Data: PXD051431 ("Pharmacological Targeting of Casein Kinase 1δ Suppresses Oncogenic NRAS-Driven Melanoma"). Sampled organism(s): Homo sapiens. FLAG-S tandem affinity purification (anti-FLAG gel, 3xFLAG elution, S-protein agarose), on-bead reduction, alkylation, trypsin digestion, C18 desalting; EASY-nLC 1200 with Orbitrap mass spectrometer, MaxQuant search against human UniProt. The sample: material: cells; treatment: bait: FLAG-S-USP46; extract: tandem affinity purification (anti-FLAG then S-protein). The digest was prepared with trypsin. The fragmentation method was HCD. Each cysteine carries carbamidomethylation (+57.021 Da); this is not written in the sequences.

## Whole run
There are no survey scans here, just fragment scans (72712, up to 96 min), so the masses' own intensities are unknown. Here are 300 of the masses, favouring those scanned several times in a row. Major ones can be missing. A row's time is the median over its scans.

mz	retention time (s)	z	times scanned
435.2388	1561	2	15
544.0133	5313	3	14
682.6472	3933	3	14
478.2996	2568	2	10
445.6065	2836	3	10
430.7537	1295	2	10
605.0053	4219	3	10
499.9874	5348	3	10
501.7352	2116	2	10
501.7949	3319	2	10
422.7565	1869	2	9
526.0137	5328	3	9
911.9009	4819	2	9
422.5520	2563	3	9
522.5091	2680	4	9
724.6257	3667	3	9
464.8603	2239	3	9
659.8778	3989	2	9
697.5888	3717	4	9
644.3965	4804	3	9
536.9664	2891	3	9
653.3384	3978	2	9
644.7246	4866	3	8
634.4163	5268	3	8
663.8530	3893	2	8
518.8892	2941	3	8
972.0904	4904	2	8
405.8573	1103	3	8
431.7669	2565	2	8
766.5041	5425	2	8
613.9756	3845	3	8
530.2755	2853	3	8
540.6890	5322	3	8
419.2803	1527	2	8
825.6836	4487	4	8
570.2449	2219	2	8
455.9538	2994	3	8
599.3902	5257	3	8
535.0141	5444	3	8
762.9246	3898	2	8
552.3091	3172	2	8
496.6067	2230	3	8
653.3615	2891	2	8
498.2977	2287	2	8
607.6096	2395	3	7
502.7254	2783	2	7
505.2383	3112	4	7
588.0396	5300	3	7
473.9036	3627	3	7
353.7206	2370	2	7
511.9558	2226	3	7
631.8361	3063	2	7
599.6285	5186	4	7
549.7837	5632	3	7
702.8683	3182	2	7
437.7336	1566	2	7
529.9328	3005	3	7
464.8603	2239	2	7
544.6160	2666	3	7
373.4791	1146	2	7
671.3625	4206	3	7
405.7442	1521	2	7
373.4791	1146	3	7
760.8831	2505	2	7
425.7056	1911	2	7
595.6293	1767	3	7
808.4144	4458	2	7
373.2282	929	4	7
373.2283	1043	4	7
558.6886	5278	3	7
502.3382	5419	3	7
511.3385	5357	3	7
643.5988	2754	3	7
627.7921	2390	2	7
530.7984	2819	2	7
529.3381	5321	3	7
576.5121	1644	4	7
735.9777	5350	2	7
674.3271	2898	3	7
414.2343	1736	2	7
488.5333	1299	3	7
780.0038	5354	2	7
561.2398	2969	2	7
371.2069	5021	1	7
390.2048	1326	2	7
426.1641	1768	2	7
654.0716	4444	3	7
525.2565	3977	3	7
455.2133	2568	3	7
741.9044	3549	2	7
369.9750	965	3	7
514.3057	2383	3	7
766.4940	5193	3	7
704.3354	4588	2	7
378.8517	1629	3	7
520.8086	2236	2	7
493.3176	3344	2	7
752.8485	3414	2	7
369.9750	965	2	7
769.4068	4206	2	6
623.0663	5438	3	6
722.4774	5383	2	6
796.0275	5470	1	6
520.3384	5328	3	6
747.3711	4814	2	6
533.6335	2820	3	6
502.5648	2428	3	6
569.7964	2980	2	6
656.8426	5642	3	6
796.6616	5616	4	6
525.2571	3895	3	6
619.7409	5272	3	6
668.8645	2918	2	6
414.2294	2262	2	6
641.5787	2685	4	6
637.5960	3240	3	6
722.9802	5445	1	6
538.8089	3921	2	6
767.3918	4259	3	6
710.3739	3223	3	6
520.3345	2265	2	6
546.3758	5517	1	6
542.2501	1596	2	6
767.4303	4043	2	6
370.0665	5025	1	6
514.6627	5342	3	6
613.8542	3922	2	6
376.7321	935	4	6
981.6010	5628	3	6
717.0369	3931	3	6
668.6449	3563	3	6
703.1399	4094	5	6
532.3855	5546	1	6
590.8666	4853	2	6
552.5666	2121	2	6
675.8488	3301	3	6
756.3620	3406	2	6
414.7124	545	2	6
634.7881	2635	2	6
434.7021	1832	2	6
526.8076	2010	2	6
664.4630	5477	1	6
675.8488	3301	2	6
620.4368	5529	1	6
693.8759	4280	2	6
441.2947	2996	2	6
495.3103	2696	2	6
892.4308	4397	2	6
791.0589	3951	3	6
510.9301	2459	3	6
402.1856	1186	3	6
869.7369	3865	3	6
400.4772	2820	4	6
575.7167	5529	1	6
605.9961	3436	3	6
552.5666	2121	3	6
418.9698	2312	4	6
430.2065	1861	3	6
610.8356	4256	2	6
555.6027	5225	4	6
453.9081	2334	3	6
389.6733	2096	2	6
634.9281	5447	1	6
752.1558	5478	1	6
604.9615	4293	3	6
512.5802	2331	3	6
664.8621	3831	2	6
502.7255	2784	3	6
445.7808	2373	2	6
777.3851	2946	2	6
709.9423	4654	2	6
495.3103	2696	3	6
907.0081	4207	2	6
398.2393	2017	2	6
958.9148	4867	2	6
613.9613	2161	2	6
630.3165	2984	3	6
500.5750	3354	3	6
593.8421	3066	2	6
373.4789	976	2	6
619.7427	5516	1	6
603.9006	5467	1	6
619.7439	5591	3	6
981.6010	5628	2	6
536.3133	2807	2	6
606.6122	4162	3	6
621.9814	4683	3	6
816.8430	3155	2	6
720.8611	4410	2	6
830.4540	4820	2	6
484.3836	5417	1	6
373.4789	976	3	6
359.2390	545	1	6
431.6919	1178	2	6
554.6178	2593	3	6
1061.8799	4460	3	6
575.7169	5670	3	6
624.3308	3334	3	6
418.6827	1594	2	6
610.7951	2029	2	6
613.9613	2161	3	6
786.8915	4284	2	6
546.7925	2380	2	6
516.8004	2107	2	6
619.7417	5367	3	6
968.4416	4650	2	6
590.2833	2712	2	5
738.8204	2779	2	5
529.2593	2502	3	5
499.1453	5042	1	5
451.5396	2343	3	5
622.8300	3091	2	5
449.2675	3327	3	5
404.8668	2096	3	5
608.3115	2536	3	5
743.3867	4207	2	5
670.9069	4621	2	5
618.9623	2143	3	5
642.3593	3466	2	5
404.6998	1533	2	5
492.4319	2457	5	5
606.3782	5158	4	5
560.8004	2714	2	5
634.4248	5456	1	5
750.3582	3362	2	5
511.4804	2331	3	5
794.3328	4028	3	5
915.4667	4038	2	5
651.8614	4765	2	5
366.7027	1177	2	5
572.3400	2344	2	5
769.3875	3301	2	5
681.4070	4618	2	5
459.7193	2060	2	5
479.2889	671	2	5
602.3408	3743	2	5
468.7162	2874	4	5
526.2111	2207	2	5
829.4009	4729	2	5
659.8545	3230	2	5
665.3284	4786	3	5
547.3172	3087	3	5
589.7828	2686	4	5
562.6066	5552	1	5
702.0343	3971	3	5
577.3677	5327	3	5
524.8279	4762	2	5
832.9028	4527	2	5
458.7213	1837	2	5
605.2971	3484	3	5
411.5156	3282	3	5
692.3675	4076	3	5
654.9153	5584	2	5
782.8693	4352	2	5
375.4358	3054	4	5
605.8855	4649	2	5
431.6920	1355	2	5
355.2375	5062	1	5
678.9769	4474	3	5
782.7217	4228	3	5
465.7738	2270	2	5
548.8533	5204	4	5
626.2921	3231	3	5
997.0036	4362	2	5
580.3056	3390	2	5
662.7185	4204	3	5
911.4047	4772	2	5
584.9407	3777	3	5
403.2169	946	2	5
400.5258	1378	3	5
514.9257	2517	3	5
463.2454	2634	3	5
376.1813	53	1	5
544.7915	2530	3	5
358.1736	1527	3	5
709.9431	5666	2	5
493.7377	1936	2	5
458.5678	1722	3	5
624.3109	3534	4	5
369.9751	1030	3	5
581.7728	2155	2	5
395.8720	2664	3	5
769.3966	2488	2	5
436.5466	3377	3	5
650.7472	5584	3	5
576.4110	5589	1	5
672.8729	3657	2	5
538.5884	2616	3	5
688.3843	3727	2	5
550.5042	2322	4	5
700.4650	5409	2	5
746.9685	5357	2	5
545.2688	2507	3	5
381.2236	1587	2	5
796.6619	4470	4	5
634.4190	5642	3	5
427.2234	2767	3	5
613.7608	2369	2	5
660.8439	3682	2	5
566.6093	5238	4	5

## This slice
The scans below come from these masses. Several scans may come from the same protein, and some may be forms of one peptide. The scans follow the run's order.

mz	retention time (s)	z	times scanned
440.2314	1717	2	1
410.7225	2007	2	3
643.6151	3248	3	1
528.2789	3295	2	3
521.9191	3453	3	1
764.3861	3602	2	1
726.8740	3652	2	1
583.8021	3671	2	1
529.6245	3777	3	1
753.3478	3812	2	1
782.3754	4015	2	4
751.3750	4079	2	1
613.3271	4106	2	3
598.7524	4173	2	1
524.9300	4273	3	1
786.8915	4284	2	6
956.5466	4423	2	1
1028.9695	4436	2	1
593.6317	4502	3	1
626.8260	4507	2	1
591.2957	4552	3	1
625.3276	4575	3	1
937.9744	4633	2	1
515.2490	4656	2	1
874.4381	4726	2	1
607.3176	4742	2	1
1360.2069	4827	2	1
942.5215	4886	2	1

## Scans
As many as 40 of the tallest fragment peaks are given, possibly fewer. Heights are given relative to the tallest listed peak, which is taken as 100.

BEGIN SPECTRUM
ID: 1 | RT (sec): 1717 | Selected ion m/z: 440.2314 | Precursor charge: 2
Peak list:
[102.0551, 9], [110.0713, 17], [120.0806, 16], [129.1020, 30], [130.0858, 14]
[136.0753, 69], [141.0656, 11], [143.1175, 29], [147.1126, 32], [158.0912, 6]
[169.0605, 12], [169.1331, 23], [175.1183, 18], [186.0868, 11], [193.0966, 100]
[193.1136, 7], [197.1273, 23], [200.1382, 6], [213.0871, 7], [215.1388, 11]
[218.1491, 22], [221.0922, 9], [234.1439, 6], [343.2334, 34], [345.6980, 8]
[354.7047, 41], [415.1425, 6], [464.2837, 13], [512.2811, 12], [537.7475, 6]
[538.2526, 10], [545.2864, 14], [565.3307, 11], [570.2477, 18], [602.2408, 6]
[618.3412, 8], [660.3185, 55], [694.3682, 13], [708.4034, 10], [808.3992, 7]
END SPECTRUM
Identified fragments: 147.11 (y1 +K) | 218.15 (y2 +A) | 464.28 (y4 +FV) | 565.33 (y5 +T) | 694.37 (y6 +E) | 186.09 (b2 +AN) | 129.10 (y1-H2O) | 130.09 (y1-NH3) | 200.14 (y2-H2O) | 169.06 (b2-NH3) | 158.09 (a2) | 102.06 (immonium E) | 120.08 (immonium F)
Best match: ANETFVAK [almost certain]
Protein: Isoform 1 of Four and a half LIM domains protein 1 (FHL1, Q13642-1) (or a close relative)

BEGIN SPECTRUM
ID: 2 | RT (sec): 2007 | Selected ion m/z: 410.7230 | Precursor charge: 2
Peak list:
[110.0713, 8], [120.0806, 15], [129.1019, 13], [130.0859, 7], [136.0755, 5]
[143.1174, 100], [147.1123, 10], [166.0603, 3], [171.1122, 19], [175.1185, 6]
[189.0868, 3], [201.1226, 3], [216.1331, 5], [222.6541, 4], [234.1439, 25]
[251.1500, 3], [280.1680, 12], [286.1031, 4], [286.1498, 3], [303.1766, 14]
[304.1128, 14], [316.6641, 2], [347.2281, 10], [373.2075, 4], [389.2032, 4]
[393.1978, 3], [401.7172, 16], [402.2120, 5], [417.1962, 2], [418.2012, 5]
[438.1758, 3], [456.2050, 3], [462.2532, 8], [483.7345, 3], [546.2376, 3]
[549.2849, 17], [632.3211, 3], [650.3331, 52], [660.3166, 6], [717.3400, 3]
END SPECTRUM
Identified fragments: 147.11 (y1 +K) | 234.14 (y2 +S) | 347.23 (y3 +I) | 462.25 (y4 +D) | 549.28 (y5 +S) | 650.33 (y6 +T) | 171.11 (b2 +GL) | 129.10 (y1-H2O) | 130.09 (y1-NH3) | 216.13 (y2-H2O) | 632.32 (y6-H2O) | 316.66 (y6-H2O 2+) | 373.21 (y7-H2O 2+) | 456.21 (b5-H2O) | 143.12 (a2) | 401.72 (p-H2O 2+) | 402.21 (p-NH3 2+) | 189.09 (internal TS) | 201.12 (internal IS) | 286.10 (internal TSD-H2O) | 304.11 (internal TSD) | 417.20 (internal LTSD)
Best match: GLTSDISK [almost certain]
Protein: Ubiquitin carboxyl-terminal hydrolase 46 (USP46, P62068) (or a close relative)

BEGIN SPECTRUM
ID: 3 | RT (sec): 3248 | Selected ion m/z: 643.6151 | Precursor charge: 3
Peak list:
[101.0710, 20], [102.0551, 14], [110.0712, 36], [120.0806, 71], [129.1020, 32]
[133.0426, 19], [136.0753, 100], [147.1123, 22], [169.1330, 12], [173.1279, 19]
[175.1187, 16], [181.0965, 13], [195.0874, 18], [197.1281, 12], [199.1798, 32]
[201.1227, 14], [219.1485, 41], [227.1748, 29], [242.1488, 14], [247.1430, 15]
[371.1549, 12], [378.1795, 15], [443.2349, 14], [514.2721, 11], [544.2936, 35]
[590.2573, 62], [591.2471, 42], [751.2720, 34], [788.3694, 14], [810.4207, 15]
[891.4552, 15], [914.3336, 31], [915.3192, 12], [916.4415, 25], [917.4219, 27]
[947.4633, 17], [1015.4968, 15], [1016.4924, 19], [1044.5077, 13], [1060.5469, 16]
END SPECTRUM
Identified fragments: -
Best match: no reliable match

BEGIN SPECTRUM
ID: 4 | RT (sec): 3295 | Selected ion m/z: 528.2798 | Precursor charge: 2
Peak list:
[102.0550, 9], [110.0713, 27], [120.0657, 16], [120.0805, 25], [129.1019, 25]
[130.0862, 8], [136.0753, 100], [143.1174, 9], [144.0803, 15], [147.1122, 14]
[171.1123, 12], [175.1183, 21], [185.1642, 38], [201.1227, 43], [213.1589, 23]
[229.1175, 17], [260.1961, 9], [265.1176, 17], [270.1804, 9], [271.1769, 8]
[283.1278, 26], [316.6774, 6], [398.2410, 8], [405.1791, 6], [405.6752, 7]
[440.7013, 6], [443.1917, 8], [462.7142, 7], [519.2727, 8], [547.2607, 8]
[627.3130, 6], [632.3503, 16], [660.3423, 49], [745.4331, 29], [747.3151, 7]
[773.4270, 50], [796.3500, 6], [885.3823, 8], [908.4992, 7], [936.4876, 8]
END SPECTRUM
Identified fragments: 120.07 (y1 +T) | 283.13 (y2 +Y) | 547.26 (b4) | 660.34 (b5 +L) | 773.43 (b6 +I) | 936.49 (b7 +Y) | 102.06 (y1-H2O) | 265.12 (y2-H2O) | 632.35 (a5) | 745.43 (a6) | 908.50 (a7) | 519.27 (p-H2O 2+) | 120.08 (immonium F) | 136.08 (immonium Y)
Best match: FRENLIYT [almost certain]
Protein: Unconventional myosin-Ic (MYO1C, O00159)

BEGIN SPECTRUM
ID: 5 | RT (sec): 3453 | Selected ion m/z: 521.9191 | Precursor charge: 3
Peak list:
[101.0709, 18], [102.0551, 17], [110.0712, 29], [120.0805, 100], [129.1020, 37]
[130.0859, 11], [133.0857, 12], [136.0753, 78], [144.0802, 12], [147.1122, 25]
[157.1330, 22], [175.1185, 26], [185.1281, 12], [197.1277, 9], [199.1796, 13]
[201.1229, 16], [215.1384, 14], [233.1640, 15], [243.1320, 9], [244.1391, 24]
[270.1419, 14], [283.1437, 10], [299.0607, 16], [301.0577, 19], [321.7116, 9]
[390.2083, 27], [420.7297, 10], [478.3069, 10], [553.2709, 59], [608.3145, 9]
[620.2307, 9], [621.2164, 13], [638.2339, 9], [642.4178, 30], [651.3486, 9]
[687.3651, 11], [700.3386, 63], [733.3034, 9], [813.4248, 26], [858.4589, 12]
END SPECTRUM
Identified fragments: 175.12 (y1 +R) | 390.21 (y3 +QS) | 553.27 (y4 +Y) | 700.34 (y5 +F) | 813.42 (y6 +L) | 638.23 (b6) | 244.14 (y2-H2O) | 608.31 (y10-H2O 2+) | 620.23 (b6-H2O) | 621.22 (b6-NH3) | 101.07 (immonium Q) | 102.06 (immonium E) | 120.08 (immonium F) | 136.08 (immonium Y)
Best match: NSESGYILFYQSR [almost certain]
Protein: Ubiquitin carboxyl-terminal hydrolase 46 (USP46, P62068) (or a close relative)

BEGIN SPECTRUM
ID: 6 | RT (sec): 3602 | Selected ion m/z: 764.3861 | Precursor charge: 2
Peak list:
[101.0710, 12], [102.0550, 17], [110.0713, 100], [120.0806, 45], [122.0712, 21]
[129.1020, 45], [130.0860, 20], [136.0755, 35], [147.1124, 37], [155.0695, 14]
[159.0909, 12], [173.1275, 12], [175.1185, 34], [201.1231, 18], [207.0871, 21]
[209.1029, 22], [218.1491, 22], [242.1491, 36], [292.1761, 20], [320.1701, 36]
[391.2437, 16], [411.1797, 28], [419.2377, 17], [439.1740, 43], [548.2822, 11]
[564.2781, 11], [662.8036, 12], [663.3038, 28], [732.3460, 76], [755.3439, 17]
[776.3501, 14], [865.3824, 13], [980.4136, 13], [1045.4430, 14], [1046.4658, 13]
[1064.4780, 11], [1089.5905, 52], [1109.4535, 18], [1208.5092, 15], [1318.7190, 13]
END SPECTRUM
Identified fragments: 147.11 (y1 +K) | 218.15 (y2 +A) | 1089.59 (y10) | 439.17 (b3 +[Formyl]-CLH) | 1064.48 (b9) | 129.10 (y1-H2O) | 130.09 (y1-NH3) | 201.12 (y2-NH3) | 1046.47 (b9-H2O) | 411.18 (a3) | 419.24 (internal HPLA) | 102.06 (immonium E) | 110.07 (immonium H) | 120.08 (immonium F)
Best match: [Formyl]-CLHPLANETFVAK [less likely]
Protein: Isoform 1 of Four and a half LIM domains protein 1 (FHL1, Q13642-1) (or a close relative), if the peptide is right

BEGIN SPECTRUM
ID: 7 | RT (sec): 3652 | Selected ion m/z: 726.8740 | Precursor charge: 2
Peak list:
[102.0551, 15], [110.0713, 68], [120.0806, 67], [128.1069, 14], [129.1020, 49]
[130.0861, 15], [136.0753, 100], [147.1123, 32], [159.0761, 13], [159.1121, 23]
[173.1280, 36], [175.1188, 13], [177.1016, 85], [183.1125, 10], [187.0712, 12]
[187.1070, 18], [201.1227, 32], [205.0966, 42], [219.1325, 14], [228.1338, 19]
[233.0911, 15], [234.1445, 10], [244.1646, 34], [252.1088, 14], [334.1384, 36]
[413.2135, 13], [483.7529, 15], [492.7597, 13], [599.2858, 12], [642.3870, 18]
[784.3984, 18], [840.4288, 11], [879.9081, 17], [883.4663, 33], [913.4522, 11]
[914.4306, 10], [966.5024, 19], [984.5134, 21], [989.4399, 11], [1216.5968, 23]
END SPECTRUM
Identified fragments: 219.13 (y2 +VT) | 784.40 (b7) | 883.47 (b8 +V) | 984.51 (b9 +T) | 492.76 (b9 2+) | 102.06 (y1-H2O) | 201.12 (y2-H2O) | 966.50 (b9-H2O) | 483.75 (b9-H2O 2+) | 1216.60 (b11-H2O) | 110.07 (immonium H) | 136.08 (immonium Y)
Best match: LLHYAGEVTYSVT [highly likely]
Protein: Unconventional myosin-Ic (MYO1C, O00159)

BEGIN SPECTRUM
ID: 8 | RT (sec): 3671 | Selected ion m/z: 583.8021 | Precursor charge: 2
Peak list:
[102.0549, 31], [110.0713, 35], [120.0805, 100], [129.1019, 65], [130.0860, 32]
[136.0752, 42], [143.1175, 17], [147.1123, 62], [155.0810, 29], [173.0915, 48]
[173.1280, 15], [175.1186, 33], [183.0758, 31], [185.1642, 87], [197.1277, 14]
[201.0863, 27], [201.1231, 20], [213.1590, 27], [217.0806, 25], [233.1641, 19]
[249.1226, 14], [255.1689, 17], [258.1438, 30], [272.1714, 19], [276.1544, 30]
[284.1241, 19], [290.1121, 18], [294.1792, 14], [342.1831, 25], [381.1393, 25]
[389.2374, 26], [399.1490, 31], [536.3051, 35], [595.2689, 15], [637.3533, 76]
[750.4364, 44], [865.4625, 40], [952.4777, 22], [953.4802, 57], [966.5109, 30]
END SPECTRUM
Identified fragments: 147.11 (y1 +K) | 276.15 (y2 +E) | 389.24 (y3 +L) | 536.31 (y4 +F) | 637.35 (y5 +T) | 750.44 (y6 +L) | 865.46 (y7 +D) | 966.51 (y8 +T) | 201.09 (b2 +EA) | 129.10 (y1-H2O) | 130.09 (y1-NH3) | 258.14 (y2-H2O) | 183.08 (b2-H2O) | 284.12 (b3-H2O) | 399.15 (b4-H2O) | 102.05 (a1) | 173.09 (a2) | 217.08 (internal TD) | 249.12 (internal TF) | 120.08 (immonium F)
Best match: EATDLTFLEK [almost certain]
Protein: Unconventional myosin-Ic (MYO1C, O00159)

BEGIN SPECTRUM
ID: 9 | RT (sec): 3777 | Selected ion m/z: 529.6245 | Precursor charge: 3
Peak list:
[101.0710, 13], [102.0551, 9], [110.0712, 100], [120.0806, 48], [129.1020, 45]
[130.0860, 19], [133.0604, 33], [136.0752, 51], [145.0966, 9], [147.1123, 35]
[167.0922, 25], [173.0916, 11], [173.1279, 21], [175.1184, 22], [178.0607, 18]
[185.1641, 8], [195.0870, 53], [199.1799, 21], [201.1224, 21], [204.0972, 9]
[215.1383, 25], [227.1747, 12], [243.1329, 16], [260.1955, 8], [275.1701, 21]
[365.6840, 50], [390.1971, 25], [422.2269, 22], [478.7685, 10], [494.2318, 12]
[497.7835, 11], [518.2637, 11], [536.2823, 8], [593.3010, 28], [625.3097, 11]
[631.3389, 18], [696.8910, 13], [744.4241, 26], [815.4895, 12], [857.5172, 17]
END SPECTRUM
Identified fragments: 147.11 (y1 +K) | 275.17 (y3 +GA) | 390.20 (y4 +N[Deamidated]) | 631.34 (y6 +LQ) | 744.42 (y7 +L) | 857.52 (y8 +L) | 497.78 (y9 2+ +H) | 696.89 (y13 2+) | 195.09 (b2 +GH) | 494.23 (b5 +ADI) | 593.30 (b6 +V) | 365.68 (b7 2+ +H) | 422.23 (b8 2+ +L) | 478.77 (b9 2+ +L) | 129.10 (y1-H2O) | 130.09 (y1-NH3) | 201.12 (y2-NH3) | 167.09 (a2) | 199.18 (internal LL-CO) | 227.17 (internal LL) | 101.07 (immonium Q) | 110.07 (immonium H)
Best match: GHADIVHLLLQN[Deamidated]GAK [almost certain]
Protein: Kinase D-interacting substrate of 220 kDa (KIDINS220, Q9ULH0)

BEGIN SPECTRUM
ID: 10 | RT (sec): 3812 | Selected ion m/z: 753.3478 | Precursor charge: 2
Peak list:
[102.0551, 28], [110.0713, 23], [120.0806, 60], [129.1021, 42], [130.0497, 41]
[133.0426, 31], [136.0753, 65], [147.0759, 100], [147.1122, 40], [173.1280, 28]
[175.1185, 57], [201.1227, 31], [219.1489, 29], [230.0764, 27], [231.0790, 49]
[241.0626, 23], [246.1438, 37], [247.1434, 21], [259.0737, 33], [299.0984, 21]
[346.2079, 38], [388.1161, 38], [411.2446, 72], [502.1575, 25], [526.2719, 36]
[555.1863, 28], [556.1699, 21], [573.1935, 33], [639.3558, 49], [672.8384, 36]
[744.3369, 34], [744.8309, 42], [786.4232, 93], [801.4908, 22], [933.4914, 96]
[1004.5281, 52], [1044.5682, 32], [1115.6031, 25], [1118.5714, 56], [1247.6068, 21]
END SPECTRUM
Identified fragments: -
Best match: no confident match

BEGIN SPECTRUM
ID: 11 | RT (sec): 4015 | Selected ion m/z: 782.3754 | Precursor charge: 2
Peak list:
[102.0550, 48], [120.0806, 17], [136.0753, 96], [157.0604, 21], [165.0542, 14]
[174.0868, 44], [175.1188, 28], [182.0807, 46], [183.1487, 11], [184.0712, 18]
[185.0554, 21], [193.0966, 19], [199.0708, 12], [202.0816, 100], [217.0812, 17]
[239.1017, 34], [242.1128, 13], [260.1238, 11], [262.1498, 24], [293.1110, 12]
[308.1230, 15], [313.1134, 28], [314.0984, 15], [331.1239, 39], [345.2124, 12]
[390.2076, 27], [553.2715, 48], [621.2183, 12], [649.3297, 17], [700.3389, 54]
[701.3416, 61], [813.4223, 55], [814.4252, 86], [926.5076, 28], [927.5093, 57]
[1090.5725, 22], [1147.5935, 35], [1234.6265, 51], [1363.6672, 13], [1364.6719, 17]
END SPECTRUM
The same neutral mass as scan 5, at another charge, but 9 min later. Recurring here: scan 5's y1, y3, y4, y5 and y6.
Identified fragments: 175.12 (y1 +R) | 262.15 (y2 +S) | 390.21 (y3 +Q) | 553.27 (y4 +Y) | 700.34 (y5 +F) | 813.42 (y6 +L) | 926.51 (y7 +I) | 202.08 (b2 +NS) | 331.12 (b3 +E) | 184.07 (b2-H2O) | 185.06 (b2-NH3) | 313.11 (b3-H2O) | 314.10 (b3-NH3) | 621.22 (b6-NH3) | 174.09 (a2) | 199.07 (internal SE-H2O) | 217.08 (internal SE) | 308.12 (internal SGY) | 102.06 (immonium E) | 120.08 (immonium F) | 136.08 (immonium Y)
Best match: NSESGYILFYQSR [almost certain]
Protein: Ubiquitin carboxyl-terminal hydrolase 46 (USP46, P62068) (or a close relative)

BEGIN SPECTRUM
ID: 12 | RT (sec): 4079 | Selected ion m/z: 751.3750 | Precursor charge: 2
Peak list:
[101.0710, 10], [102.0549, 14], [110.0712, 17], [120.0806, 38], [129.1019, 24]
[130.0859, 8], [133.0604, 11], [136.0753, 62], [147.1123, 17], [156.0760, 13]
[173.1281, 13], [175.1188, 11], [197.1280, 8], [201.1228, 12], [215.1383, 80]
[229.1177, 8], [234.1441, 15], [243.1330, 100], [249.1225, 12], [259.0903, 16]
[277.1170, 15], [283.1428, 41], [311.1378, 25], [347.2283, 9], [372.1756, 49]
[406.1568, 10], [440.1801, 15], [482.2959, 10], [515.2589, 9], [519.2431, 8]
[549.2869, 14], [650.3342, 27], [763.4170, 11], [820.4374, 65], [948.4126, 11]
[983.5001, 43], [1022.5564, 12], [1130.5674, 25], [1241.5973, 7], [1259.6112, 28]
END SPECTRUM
Compared with scan 2, the neutral mass is about 681.30 Da heavier. The peaks in common include scan 2's y1, y2, y3, y5 and y6.
Identified fragments: 147.11 (y1 +K) | 234.14 (y2 +S) | 347.23 (y3 +I) | 549.29 (y5 +SD) | 650.33 (y6 +T) | 763.42 (y7 +L) | 820.44 (y8 +G) | 983.50 (y9 +Y) | 1130.57 (y10 +F) | 1259.61 (y11 +E) | 243.13 (b2 +IE) | 372.18 (b3 +E) | 519.24 (b4 +F) | 129.10 (y1-H2O) | 130.09 (y1-NH3) | 1241.60 (y11-H2O) | 215.14 (a2) | 173.13 (internal IS-CO) | 201.12 (internal IS) | 229.12 (internal DI) | 249.12 (internal EF-CO) | 259.09 (internal EE) | 277.12 (internal EF) | 283.14 (internal FY-CO) | 311.14 (internal FY) | 406.16 (internal EEF) | 440.18 (internal EFY) | 102.05 (immonium E) | 120.08 (immonium F) | 136.08 (immonium Y)
Best match: IEEFYGLTSDISK [almost certain]
Protein: Ubiquitin carboxyl-terminal hydrolase 46 (USP46, P62068) (or a close relative)

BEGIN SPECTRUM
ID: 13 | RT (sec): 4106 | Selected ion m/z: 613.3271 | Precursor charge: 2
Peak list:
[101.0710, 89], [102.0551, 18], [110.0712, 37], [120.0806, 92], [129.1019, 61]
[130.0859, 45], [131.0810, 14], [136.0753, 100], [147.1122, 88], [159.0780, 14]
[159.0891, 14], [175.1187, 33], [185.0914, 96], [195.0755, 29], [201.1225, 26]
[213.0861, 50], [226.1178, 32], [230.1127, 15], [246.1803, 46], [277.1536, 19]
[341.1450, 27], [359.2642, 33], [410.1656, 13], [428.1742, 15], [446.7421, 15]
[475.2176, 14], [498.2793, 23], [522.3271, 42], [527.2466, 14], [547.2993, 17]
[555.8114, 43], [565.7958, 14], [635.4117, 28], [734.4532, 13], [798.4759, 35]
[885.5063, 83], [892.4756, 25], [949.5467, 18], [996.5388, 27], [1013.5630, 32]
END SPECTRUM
Identified fragments: 147.11 (y1 +K) | 246.18 (y2 +V) | 359.26 (y3 +L) | 522.33 (y4 +Y) | 635.41 (y5 +L) | 798.48 (y6 +Y) | 885.51 (y7 +S) | 1013.56 (y8 +Q) | 555.81 (y9 2+ +P) | 213.09 (b2 +N[Deamidated]P) | 341.15 (b3 +Q) | 428.17 (b4 +S) | 129.10 (y1-H2O) | 130.09 (y1-NH3) | 996.54 (y8-NH3) | 498.28 (y8-H2O 2+) | 547.30 (y9-NH3 2+) | 195.08 (b2-H2O) | 410.17 (b4-H2O) | 185.09 (a2) | 226.12 (internal PQ) | 277.15 (internal YL) | 527.25 (internal SYLY) | 101.07 (immonium Q) | 136.08 (immonium Y)
Best match: N[Deamidated]PQSYLYLVK [almost certain]
Protein: Unconventional myosin-Ic (MYO1C, O00159)

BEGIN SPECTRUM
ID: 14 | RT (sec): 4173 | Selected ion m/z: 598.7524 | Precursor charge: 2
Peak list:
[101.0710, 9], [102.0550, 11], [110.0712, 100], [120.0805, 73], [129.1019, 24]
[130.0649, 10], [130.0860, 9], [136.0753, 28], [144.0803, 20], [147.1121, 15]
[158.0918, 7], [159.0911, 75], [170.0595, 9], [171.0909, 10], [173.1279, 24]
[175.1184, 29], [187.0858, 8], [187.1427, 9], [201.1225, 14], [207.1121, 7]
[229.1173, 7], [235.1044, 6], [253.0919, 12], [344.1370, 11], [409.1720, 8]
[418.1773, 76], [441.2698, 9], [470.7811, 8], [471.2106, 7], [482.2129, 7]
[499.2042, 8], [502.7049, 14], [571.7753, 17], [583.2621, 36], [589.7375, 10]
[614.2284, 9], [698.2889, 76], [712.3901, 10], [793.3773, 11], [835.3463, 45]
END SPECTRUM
Identified fragments: 175.12 (y1 +R) | 482.21 (y3 +CF) | 583.26 (y4 +T) | 698.29 (y5 +D) | 835.35 (y6 +H) | 418.18 (y6 2+) | 499.20 (b3 +[Formyl]-FWH) | 614.23 (b4 +D) | 158.09 (y1-NH3) | 409.17 (y6-H2O 2+) | 502.70 (y7-NH3 2+) | 344.14 (b2-H2O) | 471.21 (a3) | 589.74 (p-H2O 2+) | 253.09 (internal HD) | 110.07 (immonium H) | 120.08 (immonium F) | 159.09 (immonium W)
Best match: [Formyl]-FWHDTCFR [more likely than not]
Protein: Isoform 1 of Four and a half LIM domains protein 1 (FHL1, Q13642-1) (or a close relative), if the peptide is right

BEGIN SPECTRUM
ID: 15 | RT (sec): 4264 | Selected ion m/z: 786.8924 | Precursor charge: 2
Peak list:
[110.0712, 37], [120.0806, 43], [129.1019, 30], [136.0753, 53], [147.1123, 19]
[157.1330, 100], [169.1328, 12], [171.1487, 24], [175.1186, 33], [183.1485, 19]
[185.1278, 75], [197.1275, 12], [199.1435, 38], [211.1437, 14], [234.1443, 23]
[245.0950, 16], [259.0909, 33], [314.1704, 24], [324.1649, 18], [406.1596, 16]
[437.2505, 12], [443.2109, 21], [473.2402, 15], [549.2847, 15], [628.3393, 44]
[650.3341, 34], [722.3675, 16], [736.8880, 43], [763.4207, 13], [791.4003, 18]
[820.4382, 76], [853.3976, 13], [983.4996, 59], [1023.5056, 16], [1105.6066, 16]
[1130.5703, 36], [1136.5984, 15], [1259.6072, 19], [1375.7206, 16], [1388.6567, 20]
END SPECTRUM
Relative to scan 12, this peptide measures about 71.03 Da heavier. Recurring here: that scan's y2, y5, y6, y7, y8, y9, y10 and y11. Shifted by that mass: scan 12's b2 to 314.17 (b3 here), b3 to 443.21 (b4 here).
Identified fragments: 147.11 (y1 +K) | 234.14 (y2 +S) | 549.28 (y5 +SDI) | 650.33 (y6 +T) | 763.42 (y7 +L) | 820.44 (y8 +G) | 983.50 (y9 +Y) | 1130.57 (y10 +F) | 1259.61 (y11 +E) | 1388.66 (y12 +E) | 185.13 (b2 +AI) | 314.17 (b3 +E) | 443.21 (b4 +E) | 129.10 (y1-H2O) | 157.13 (a2) | 259.09 (internal EE) | 406.16 (internal EEF) | 120.08 (immonium F) | 136.08 (immonium Y)
Best match: AIEEFYGLTSDISK [almost certain]
Protein: Ubiquitin carboxyl-terminal hydrolase 46 (USP46, P62068) (or a close relative)

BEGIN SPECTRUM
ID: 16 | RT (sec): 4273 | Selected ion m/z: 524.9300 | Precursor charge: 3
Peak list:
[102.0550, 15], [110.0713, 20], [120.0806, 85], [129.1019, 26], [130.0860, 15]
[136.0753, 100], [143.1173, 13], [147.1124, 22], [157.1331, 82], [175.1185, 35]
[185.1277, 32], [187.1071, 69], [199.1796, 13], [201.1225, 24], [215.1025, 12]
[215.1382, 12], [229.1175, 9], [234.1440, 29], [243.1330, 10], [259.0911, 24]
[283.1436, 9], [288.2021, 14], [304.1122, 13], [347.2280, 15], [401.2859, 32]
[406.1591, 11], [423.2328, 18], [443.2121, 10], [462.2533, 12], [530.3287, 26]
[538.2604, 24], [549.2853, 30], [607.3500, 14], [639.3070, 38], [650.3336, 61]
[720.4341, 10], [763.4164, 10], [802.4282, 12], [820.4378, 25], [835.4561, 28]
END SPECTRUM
Same neutral mass as scan 15, at another charge and at about the same time. The peaks in common include scan 15's b2, b4, y1, y2, y5, y6, y7 and y8.
Identified fragments: 147.11 (y1 +K) | 234.14 (y2 +S) | 347.23 (y3 +I) | 462.25 (y4 +D) | 549.29 (y5 +S) | 650.33 (y6 +T) | 763.42 (y7 +L) | 820.44 (y8 +G) | 185.13 (b2 +AI) | 443.21 (b4 +EE) | 129.10 (y1-H2O) | 130.09 (y1-NH3) | 802.43 (y8-H2O) | 157.13 (a2) | 201.12 (internal IS) | 215.14 (internal LT) | 229.12 (internal DI) | 243.13 (internal IE) | 259.09 (internal EE) | 304.11 (internal TSD) | 406.16 (internal EEF) | 102.06 (immonium E) | 120.08 (immonium F) | 136.08 (immonium Y)
Best match: AIEEFYGLTSDISK [almost certain]
Protein: Ubiquitin carboxyl-terminal hydrolase 46 (USP46, P62068) (or a close relative)

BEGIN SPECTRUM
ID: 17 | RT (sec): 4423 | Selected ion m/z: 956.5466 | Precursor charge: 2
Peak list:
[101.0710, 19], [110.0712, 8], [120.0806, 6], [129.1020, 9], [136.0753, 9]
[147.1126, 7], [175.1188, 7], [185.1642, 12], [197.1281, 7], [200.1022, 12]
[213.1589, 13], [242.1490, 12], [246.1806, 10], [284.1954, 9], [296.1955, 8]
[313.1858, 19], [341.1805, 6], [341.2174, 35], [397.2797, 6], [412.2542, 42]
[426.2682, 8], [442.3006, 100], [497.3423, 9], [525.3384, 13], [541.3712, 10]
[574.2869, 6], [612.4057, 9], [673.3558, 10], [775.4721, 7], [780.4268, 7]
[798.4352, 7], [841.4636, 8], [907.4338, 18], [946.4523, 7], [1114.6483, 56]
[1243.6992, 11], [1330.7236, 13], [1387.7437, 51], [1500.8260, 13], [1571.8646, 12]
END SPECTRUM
Identified fragments: 147.11 (y1 +K) | 246.18 (y2 +V) | 442.30 (y4 +PV) | 541.37 (y5 +V) | 612.41 (y6 +A) | 775.47 (y7 +Y) | 1114.65 (y10 +PIQ[Deamidated]) | 1243.70 (y11 +E) | 1330.72 (y12 +S) | 1387.74 (y13 +G) | 1500.83 (y14 +L) | 1571.86 (y15 +A) | 213.16 (b2 +VL) | 341.22 (b3 +Q) | 412.25 (b4 +A) | 525.34 (b5 +L) | 798.44 (b8 +GSE) | 129.10 (y1-H2O) | 841.46 (y16-H2O 2+) | 780.43 (b8-H2O) | 185.16 (a2) | 497.34 (a5) | 197.13 (internal VP) | 200.10 (internal QA) | 242.15 (internal LQ) | 296.20 (internal VPV) | 313.19 (internal LQA) | 426.27 (internal LQAL) | 574.29 (internal PIQ[Deamidated]YA) | 673.36 (internal PIQ[Deamidated]YAV) | 101.07 (immonium Q) | 136.08 (immonium Y)
Best match: VLQALGSEPIQ[Deamidated]YAVPVVK [highly likely]
Protein: Unconventional myosin-Ic (MYO1C, O00159)

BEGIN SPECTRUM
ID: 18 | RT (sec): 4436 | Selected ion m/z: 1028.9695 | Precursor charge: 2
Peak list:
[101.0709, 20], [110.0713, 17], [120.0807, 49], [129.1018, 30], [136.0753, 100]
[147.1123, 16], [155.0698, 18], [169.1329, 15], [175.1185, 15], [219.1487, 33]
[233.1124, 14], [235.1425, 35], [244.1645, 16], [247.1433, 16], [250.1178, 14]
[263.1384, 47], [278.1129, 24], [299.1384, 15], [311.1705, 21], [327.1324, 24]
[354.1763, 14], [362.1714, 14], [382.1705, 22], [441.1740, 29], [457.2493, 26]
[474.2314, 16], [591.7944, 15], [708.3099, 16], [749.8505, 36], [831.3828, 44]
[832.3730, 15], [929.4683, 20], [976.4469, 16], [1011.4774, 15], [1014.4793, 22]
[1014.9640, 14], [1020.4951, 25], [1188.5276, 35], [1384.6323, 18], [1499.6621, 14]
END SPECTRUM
Identified fragments: 233.11 (y2 +VD) | 247.14 (b2 +FV) | 362.17 (b3 +D) | 1188.53 (b11) | 749.85 (b14 2+ +PVN) | 831.38 (b15 2+ +Y) | 219.15 (a2) | 235.14 (internal YV-CO) | 250.12 (internal NY-CO) | 263.14 (internal YV) | 278.11 (internal NY) | 299.14 (internal YY-CO) | 311.17 (internal PVN) | 327.13 (internal YY) | 441.17 (internal NYY) | 474.23 (internal PVNY) | 110.07 (immonium H) | 120.08 (immonium F) | 136.08 (immonium Y)
Best match: FVDGLM[Oxidation]IHSGDPVNYYVD [highly likely]
Protein: Small ribosomal subunit protein uS3 (RPS3, P23396)

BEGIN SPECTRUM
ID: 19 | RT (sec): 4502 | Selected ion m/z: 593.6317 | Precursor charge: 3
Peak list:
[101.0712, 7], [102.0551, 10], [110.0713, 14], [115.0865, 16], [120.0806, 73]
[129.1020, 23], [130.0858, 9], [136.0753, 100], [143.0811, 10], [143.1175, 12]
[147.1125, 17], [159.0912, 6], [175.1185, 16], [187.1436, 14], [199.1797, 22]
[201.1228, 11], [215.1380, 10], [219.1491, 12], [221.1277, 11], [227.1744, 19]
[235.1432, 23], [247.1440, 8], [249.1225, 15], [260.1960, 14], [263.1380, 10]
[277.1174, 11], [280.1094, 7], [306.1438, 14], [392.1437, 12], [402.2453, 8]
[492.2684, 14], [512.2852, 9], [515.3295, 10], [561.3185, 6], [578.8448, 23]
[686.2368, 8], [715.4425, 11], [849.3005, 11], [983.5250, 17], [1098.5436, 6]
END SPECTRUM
Identified fragments: 147.11 (y1 +K) | 260.20 (y2 +L) | 512.29 (y4 +HD) | 983.53 (y8) | 492.27 (y8 2+) | 143.08 (b2 +AA) | 306.14 (b3 +Y) | 129.10 (y1-H2O) | 130.09 (y1-NH3) | 115.09 (a2) | 219.15 (internal VF-CO) | 235.14 (internal YV-CO) | 247.14 (internal VF) | 249.12 (internal FE-CO) | 263.14 (internal YV) | 277.12 (internal FE) | 392.14 (internal FED) | 102.06 (immonium E) | 110.07 (immonium H) | 120.08 (immonium F) | 136.08 (immonium Y)
Best match: AAYVFEDPFNIHDLK [almost certain]
Protein: ATP-dependent 6-phosphofructokinase, liver type (PFKL, P17858)

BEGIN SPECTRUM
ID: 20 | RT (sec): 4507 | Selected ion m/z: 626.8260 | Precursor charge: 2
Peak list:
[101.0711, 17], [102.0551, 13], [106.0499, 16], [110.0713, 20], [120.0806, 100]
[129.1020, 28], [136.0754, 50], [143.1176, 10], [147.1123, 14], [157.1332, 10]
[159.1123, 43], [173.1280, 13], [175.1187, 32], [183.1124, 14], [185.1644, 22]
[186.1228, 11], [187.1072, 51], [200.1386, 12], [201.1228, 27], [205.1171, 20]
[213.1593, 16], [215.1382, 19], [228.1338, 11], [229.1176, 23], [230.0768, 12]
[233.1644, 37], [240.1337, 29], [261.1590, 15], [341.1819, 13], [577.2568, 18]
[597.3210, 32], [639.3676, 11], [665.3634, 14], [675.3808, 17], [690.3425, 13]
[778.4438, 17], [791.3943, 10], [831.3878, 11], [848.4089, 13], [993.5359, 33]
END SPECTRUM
Identified fragments: 106.05 (y1 +S) | 205.12 (y2 +V) | 229.12 (b2 +ID) | 577.26 (b5 +YAN) | 690.34 (b6 +L) | 791.39 (b7 +T) | 848.41 (b8 +G) | 187.11 (y2-H2O) | 831.39 (b8-NH3) | 201.12 (a2) | 136.08 (immonium Y)
Best match: IDYANLTGISVS [almost certain]
Protein: Unconventional myosin-Ic (MYO1C, O00159)

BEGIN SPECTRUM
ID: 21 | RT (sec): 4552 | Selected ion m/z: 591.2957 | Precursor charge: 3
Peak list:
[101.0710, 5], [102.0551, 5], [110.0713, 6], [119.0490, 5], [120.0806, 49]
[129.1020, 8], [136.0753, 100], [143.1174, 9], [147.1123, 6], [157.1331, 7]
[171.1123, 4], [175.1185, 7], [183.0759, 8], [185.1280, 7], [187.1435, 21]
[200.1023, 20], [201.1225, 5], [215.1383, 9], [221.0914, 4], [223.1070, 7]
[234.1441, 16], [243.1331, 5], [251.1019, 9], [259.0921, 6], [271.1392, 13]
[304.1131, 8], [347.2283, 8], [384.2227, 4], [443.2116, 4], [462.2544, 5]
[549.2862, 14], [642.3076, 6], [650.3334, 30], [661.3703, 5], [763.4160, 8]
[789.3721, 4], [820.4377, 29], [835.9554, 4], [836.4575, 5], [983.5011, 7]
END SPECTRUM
Compared with scan 15, the neutral mass is about 199.10 Da heavier. Recurring here: that scan's y1, y2, y5, y6, y7, y8 and y9. Shifted by that mass: that scan's b2 to 384.22 (b4 here), b4 to 642.31 (b6 here).
Identified fragments: 147.11 (y1 +K) | 234.14 (y2 +S) | 347.23 (y3 +I) | 462.25 (y4 +D) | 549.29 (y5 +S) | 650.33 (y6 +T) | 763.42 (y7 +L) | 820.44 (y8 +G) | 983.50 (y9 +Y) | 200.10 (b2 +AQ) | 271.14 (b3 +A) | 384.22 (b4 +I) | 642.31 (b6 +EE) | 789.37 (b7 +F) | 129.10 (y1-H2O) | 183.08 (b2-NH3) | 143.12 (internal GL-CO) | 157.13 (internal AI-CO) | 171.11 (internal GL) | 185.13 (internal AI) | 187.14 (internal LT-CO) | 201.12 (internal IS) | 215.14 (internal LT) | 221.09 (internal YG) | 243.13 (internal IE) | 259.09 (internal EE) | 304.11 (internal TSD) | 443.21 (internal AIEE) | 101.07 (immonium Q) | 102.06 (immonium E) | 120.08 (immonium F) | 136.08 (immonium Y)
Best match: AQAIEEFYGLTSDISK [almost certain]
Protein: Ubiquitin carboxyl-terminal hydrolase 46 (USP46, P62068) (or a close relative)

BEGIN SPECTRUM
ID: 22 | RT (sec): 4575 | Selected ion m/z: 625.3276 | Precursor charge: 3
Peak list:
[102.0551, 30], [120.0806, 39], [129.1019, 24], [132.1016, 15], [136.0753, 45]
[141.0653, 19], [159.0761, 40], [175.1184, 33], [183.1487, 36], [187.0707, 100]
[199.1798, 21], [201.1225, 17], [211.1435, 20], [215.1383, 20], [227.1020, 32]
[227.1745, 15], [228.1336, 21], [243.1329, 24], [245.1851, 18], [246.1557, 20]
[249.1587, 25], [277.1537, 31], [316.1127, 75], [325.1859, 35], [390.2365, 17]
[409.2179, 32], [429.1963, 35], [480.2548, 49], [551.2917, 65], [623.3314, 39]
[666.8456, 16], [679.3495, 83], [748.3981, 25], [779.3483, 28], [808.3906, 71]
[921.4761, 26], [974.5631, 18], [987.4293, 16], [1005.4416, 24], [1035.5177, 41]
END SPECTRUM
Identified fragments: 175.12 (y1 +R) | 246.16 (y2 +A) | 409.22 (y3 +Y) | 480.25 (y4 +A) | 551.29 (y5 +A) | 679.35 (y6 +Q) | 808.39 (y7 +E) | 921.48 (y8 +L) | 1035.52 (y9 +N) | 623.33 (y11 2+ +PL) | 666.85 (y12 2+ +S) | 187.07 (b2 +GE) | 316.11 (b3 +E) | 429.20 (b4 +L) | 159.08 (a2) | 183.15 (internal PL-CO) | 199.18 (internal LL-CO) | 201.12 (internal LS) | 211.14 (internal PL) | 215.14 (internal EL-CO) | 227.17 (internal LL) | 228.13 (internal LN) | 243.13 (internal EL) | 325.19 (internal PLN) | 102.06 (immonium E) | 136.08 (immonium Y)
Best match: GEELLSPLNLEQAAYAR [almost certain]
Protein: Unconventional myosin-Ic (MYO1C, O00159)

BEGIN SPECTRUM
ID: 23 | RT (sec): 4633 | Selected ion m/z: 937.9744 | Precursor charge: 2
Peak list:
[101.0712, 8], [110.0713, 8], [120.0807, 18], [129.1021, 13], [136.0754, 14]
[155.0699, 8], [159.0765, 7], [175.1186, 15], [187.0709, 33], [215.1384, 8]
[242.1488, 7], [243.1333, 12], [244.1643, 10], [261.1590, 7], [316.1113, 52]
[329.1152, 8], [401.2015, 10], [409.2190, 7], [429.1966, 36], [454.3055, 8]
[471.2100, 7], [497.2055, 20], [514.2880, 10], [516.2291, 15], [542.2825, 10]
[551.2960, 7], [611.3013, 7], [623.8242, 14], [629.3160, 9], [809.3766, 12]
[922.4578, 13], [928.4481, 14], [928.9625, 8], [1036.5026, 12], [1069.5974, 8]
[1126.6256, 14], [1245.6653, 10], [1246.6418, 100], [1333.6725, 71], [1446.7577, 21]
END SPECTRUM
Against scan 22, the neutral mass is about 0.97 Da heavier. Shared peaks include scan 22's b2, b3, b4, y1, y3 and y5. Moved by the same mass, divided by the ion's charge: scan 22's y7 to 809.38, y8 to 922.46, y9 to 1036.50, y11 2+ to 623.82.
Identified fragments: 175.12 (y1 +R) | 409.22 (y3 +YA) | 551.30 (y5 +AA) | 809.38 (y7 +EQ[Deamidated]) | 922.46 (y8 +L) | 1036.50 (y9 +N) | 1246.64 (y11 +PL) | 623.82 (y11 2+) | 1333.67 (y12 +S) | 1446.76 (y13 +L) | 187.07 (b2 +GE) | 316.11 (b3 +E) | 429.20 (b4 +L) | 542.28 (b5 +L) | 629.32 (b6 +S) | 611.30 (b6-H2O) | 159.08 (a2) | 401.20 (a4) | 514.29 (a5) | 215.14 (internal EL-CO) | 243.13 (internal EL) | 136.08 (immonium Y)
Best match: GEELLSPLNLEQ[Deamidated]AAYAR [almost certain]
Protein: Unconventional myosin-Ic (MYO1C, O00159)

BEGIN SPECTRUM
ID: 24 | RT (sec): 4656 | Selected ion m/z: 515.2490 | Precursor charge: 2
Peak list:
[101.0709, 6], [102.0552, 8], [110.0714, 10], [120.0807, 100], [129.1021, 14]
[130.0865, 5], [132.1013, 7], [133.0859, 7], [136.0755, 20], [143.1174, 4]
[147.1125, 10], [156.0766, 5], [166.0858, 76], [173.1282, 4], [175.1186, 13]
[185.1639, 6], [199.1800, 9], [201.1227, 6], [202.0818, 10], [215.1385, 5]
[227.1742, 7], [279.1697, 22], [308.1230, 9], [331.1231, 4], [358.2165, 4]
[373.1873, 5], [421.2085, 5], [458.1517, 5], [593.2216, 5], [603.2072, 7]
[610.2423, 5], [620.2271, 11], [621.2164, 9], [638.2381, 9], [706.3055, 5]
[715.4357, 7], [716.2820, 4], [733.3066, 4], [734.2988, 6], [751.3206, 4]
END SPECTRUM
Relative to scan 5, this peptide measures about 534.25 Da lighter. Shared peaks include that scan's b6. Shifted by that mass: that scan's y5 to 166.09 (y1 here), y6 to 279.17 (y2 here).
Identified fragments: 166.09 (y1 +F) | 279.17 (y2 +L) | 202.08 (b2 +NS) | 331.12 (b3 +E) | 638.24 (b6 +SGY) | 751.32 (b7 +I) | 458.15 (b5-NH3) | 620.23 (b6-H2O) | 621.22 (b6-NH3) | 733.31 (b7-H2O) | 734.30 (b7-NH3) | 610.24 (a6) | 199.18 (internal IL-CO) | 227.17 (internal IL) | 308.12 (internal SGY) | 421.21 (internal SGYI) | 102.06 (immonium E) | 120.08 (immonium F) | 136.08 (immonium Y)
Best match: NSESGYILF [almost certain]
Protein: Ubiquitin carboxyl-terminal hydrolase 46 (USP46, P62068) (or a close relative)

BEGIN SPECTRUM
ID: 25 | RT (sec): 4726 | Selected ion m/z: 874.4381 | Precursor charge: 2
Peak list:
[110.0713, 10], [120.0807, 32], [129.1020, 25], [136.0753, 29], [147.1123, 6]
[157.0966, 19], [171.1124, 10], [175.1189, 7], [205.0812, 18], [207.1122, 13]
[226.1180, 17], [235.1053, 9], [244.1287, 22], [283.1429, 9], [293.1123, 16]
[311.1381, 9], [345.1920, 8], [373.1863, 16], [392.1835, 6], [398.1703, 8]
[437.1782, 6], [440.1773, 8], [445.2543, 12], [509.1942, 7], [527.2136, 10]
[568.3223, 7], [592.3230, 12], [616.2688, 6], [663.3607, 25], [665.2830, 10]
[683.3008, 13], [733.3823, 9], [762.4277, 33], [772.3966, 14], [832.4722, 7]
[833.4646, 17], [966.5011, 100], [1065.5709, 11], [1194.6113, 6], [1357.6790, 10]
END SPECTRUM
Identified fragments: 205.08 (y2 +AD) | 772.40 (y7) | 966.50 (y9 +PP) | 1065.57 (y10 +V) | 1194.61 (y11 +E) | 1357.68 (y12 +Y) | 157.10 (b2 +GV) | 244.13 (b3 +S) | 683.30 (b6 +FYE) | 226.12 (b3-H2O) | 373.19 (b4-H2O) | 129.10 (a2) | 171.11 (internal AV) | 207.11 (internal SF-CO) | 235.11 (internal SF) | 283.14 (internal FY-CO) | 293.11 (internal YE) | 311.14 (internal FY) | 392.18 (internal YEV) | 398.17 (internal SFY) | 440.18 (internal FYE) | 445.25 (internal PPHL) | 527.21 (internal SFYE) | 592.32 (internal PPHLF) | 663.36 (internal PPHLFA) | 110.07 (immonium H) | 120.08 (immonium F) | 136.08 (immonium Y)
Best match: GVSFYEVPPHLFAVAD [almost certain]
Protein: Unconventional myosin-Ic (MYO1C, O00159)

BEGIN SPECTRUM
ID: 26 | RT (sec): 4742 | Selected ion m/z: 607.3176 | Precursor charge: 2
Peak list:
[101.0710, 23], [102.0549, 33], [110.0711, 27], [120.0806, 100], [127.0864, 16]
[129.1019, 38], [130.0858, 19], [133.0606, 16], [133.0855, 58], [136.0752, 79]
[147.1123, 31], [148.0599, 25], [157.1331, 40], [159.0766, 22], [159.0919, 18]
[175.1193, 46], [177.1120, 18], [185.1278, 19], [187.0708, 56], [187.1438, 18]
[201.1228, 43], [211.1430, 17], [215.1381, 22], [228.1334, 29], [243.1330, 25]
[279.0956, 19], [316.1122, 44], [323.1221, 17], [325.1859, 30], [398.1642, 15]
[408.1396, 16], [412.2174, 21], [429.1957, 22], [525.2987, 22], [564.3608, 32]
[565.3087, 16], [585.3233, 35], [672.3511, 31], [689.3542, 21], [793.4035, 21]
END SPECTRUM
Relative to scan 22, the neutral mass is about 660.34 Da lighter. Shared peaks include scan 22's b2, b3 and b4.
Identified fragments: 148.06 (y1 +E) | 585.32 (y5) | 672.35 (y6 +S) | 187.07 (b2 +GE) | 316.11 (b3 +E) | 429.20 (b4 +L) | 243.13 (y2-H2O) | 159.08 (a2) | 325.19 (internal PLN) | 412.22 (internal SPLN) | 102.05 (immonium E)
Best match: GEELLSPLNLE [almost certain]
Protein: Unconventional myosin-Ic (MYO1C, O00159)

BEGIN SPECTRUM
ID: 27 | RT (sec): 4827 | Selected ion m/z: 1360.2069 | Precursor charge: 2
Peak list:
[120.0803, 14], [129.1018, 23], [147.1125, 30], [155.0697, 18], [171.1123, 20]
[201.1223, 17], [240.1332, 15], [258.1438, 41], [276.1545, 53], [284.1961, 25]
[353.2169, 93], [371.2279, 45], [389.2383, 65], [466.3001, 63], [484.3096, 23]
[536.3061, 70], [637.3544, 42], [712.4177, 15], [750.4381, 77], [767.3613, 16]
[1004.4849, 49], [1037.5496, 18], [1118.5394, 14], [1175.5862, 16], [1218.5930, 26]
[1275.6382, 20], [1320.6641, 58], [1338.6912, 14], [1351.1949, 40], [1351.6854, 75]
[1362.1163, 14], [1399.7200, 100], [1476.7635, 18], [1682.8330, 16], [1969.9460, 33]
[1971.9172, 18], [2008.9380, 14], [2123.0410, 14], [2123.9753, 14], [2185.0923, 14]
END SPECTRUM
Compared with scan 8, the neutral mass is about 1552.81 Da heavier. Recurring here: that scan's y1, y2, y3, y4, y5 and y6.
Identified fragments: 147.11 (y1 +K) | 276.15 (y2 +E) | 389.24 (y3 +L) | 536.31 (y4 +F) | 637.35 (y5 +T) | 750.44 (y6 +L) | 1037.55 (y9 +ATD) | 1320.66 (y12 +PGE) | 1476.76 (y13 +R) | 1004.48 (y17 2+) | 1118.54 (y19 2+ +LD) | 1218.59 (y21 2+ +SI) | 171.11 (b2 +GI) | 284.20 (b3 +I) | 371.23 (b4 +S) | 484.31 (b5 +I) | 712.42 (b7 +LD) | 1399.72 (b12) | 1682.83 (b15 +PGE) | 1969.95 (b18 +ATD) | 129.10 (y1-H2O) | 258.14 (y2-H2O) | 353.22 (b4-H2O) | 466.30 (b5-H2O) | 1351.19 (p-H2O 2+) | 1351.69 (p-NH3 2+) | 201.12 (internal IS) | 120.08 (immonium F)
Best match: GIISILDEECLRPGEATDLTFLEK [highly likely]
Protein: Unconventional myosin-Ic (MYO1C, O00159)

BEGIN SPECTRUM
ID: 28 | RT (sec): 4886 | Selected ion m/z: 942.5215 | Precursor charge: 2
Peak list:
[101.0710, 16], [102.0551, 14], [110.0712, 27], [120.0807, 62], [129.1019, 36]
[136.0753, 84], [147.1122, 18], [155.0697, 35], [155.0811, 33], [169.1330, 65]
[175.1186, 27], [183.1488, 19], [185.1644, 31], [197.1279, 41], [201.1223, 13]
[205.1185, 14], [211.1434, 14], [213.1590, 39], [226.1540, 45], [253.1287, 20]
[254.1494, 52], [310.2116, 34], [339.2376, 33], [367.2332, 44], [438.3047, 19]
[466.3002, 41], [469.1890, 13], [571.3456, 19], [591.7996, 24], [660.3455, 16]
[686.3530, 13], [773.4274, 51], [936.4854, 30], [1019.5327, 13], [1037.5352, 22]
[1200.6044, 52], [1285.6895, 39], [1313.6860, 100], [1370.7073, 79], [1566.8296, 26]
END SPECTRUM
Against scan 4, this peptide measures about 828.48 Da heavier. The peaks in common include that scan's b5, b6 and b7.
Identified fragments: 205.12 (y2 +VS) | 571.35 (y6) | 660.35 (b5) | 773.43 (b6 +I) | 936.49 (b7 +Y) | 1037.54 (b8 +T) | 1200.60 (b9 +Y) | 1313.69 (b10 +I) | 1370.71 (b11 +G) | 1566.83 (b13 +PV) | 1019.53 (b8-H2O) | 591.80 (b9-H2O 2+) | 1285.69 (a10) | 155.08 (internal GP) | 169.13 (internal PV-CO) | 185.16 (internal VL-CO) | 197.13 (internal PV) | 213.16 (internal VL) | 254.15 (internal GPV) | 310.21 (internal PVL) | 367.23 (internal IGPV) | 102.06 (immonium E) | 120.08 (immonium F) | 136.08 (immonium Y)
Best match: FRENLIYTYIGPVLVS [almost certain]
Protein: Unconventional myosin-Ic (MYO1C, O00159)

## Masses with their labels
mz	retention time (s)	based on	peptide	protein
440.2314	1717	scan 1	ANETFVAK	FHL1 (or a close relative)
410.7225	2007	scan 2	GLTSDISK	USP46 (or a close relative)
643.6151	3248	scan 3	unassigned	-
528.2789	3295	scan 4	FRENLIYT	MYO1C
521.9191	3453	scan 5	NSESGYILFYQSR	USP46 (or a close relative)
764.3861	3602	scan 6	[Formyl]-CLHPLANETFVAK (only a guess)	FHL1 (or a close relative), if the peptide is right
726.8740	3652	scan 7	LLHYAGEVTYSVT	MYO1C
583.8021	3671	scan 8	EATDLTFLEK	MYO1C
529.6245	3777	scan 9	GHADIVHLLLQN[Deamidated]GAK	KIDINS220
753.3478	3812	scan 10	unassigned	-
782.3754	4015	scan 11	NSESGYILFYQSR	USP46 (or a close relative)
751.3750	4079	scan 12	IEEFYGLTSDISK	USP46 (or a close relative)
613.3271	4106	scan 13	N[Deamidated]PQSYLYLVK	MYO1C
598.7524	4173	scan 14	[Formyl]-FWHDTCFR (uncertain)	FHL1 (or a close relative), if the peptide is right
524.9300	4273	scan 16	AIEEFYGLTSDISK	USP46 (or a close relative)
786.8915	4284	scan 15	AIEEFYGLTSDISK	USP46 (or a close relative)
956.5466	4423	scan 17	VLQALGSEPIQ[Deamidated]YAVPVVK	MYO1C
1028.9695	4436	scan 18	FVDGLM[Oxidation]IHSGDPVNYYVD	RPS3
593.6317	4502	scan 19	AAYVFEDPFNIHDLK	PFKL
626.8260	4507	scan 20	IDYANLTGISVS	MYO1C
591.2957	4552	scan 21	AQAIEEFYGLTSDISK	USP46 (or a close relative)
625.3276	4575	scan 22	GEELLSPLNLEQAAYAR	MYO1C
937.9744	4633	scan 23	GEELLSPLNLEQ[Deamidated]AAYAR	MYO1C
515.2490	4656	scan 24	NSESGYILF	USP46 (or a close relative)
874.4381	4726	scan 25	GVSFYEVPPHLFAVAD	MYO1C
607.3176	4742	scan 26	GEELLSPLNLE	MYO1C
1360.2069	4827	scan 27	GIISILDEECLRPGEATDLTFLEK	MYO1C
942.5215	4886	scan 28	FRENLIYTYIGPVLVS	MYO1C

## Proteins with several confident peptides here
- Scans 2, 5, 11, 12, 15, 16, 21 and 24: 6 peptides of Ubiquitin carboxyl-terminal hydrolase 46 (USP46, P62068). These scans cover residues 337-365 of its 366 residues. Each could also come from a close relative.
- Scans 4, 7, 8, 13, 17, 20, 22, 23, 25, 26, 27 and 28: 11 peptides of Unconventional myosin-Ic (MYO1C, O00159). These scans cover residues 71-86, 106-121, 260-269, 362-378, 489-512, 544-556, 910-927 and 959-970 of its 1063 residues.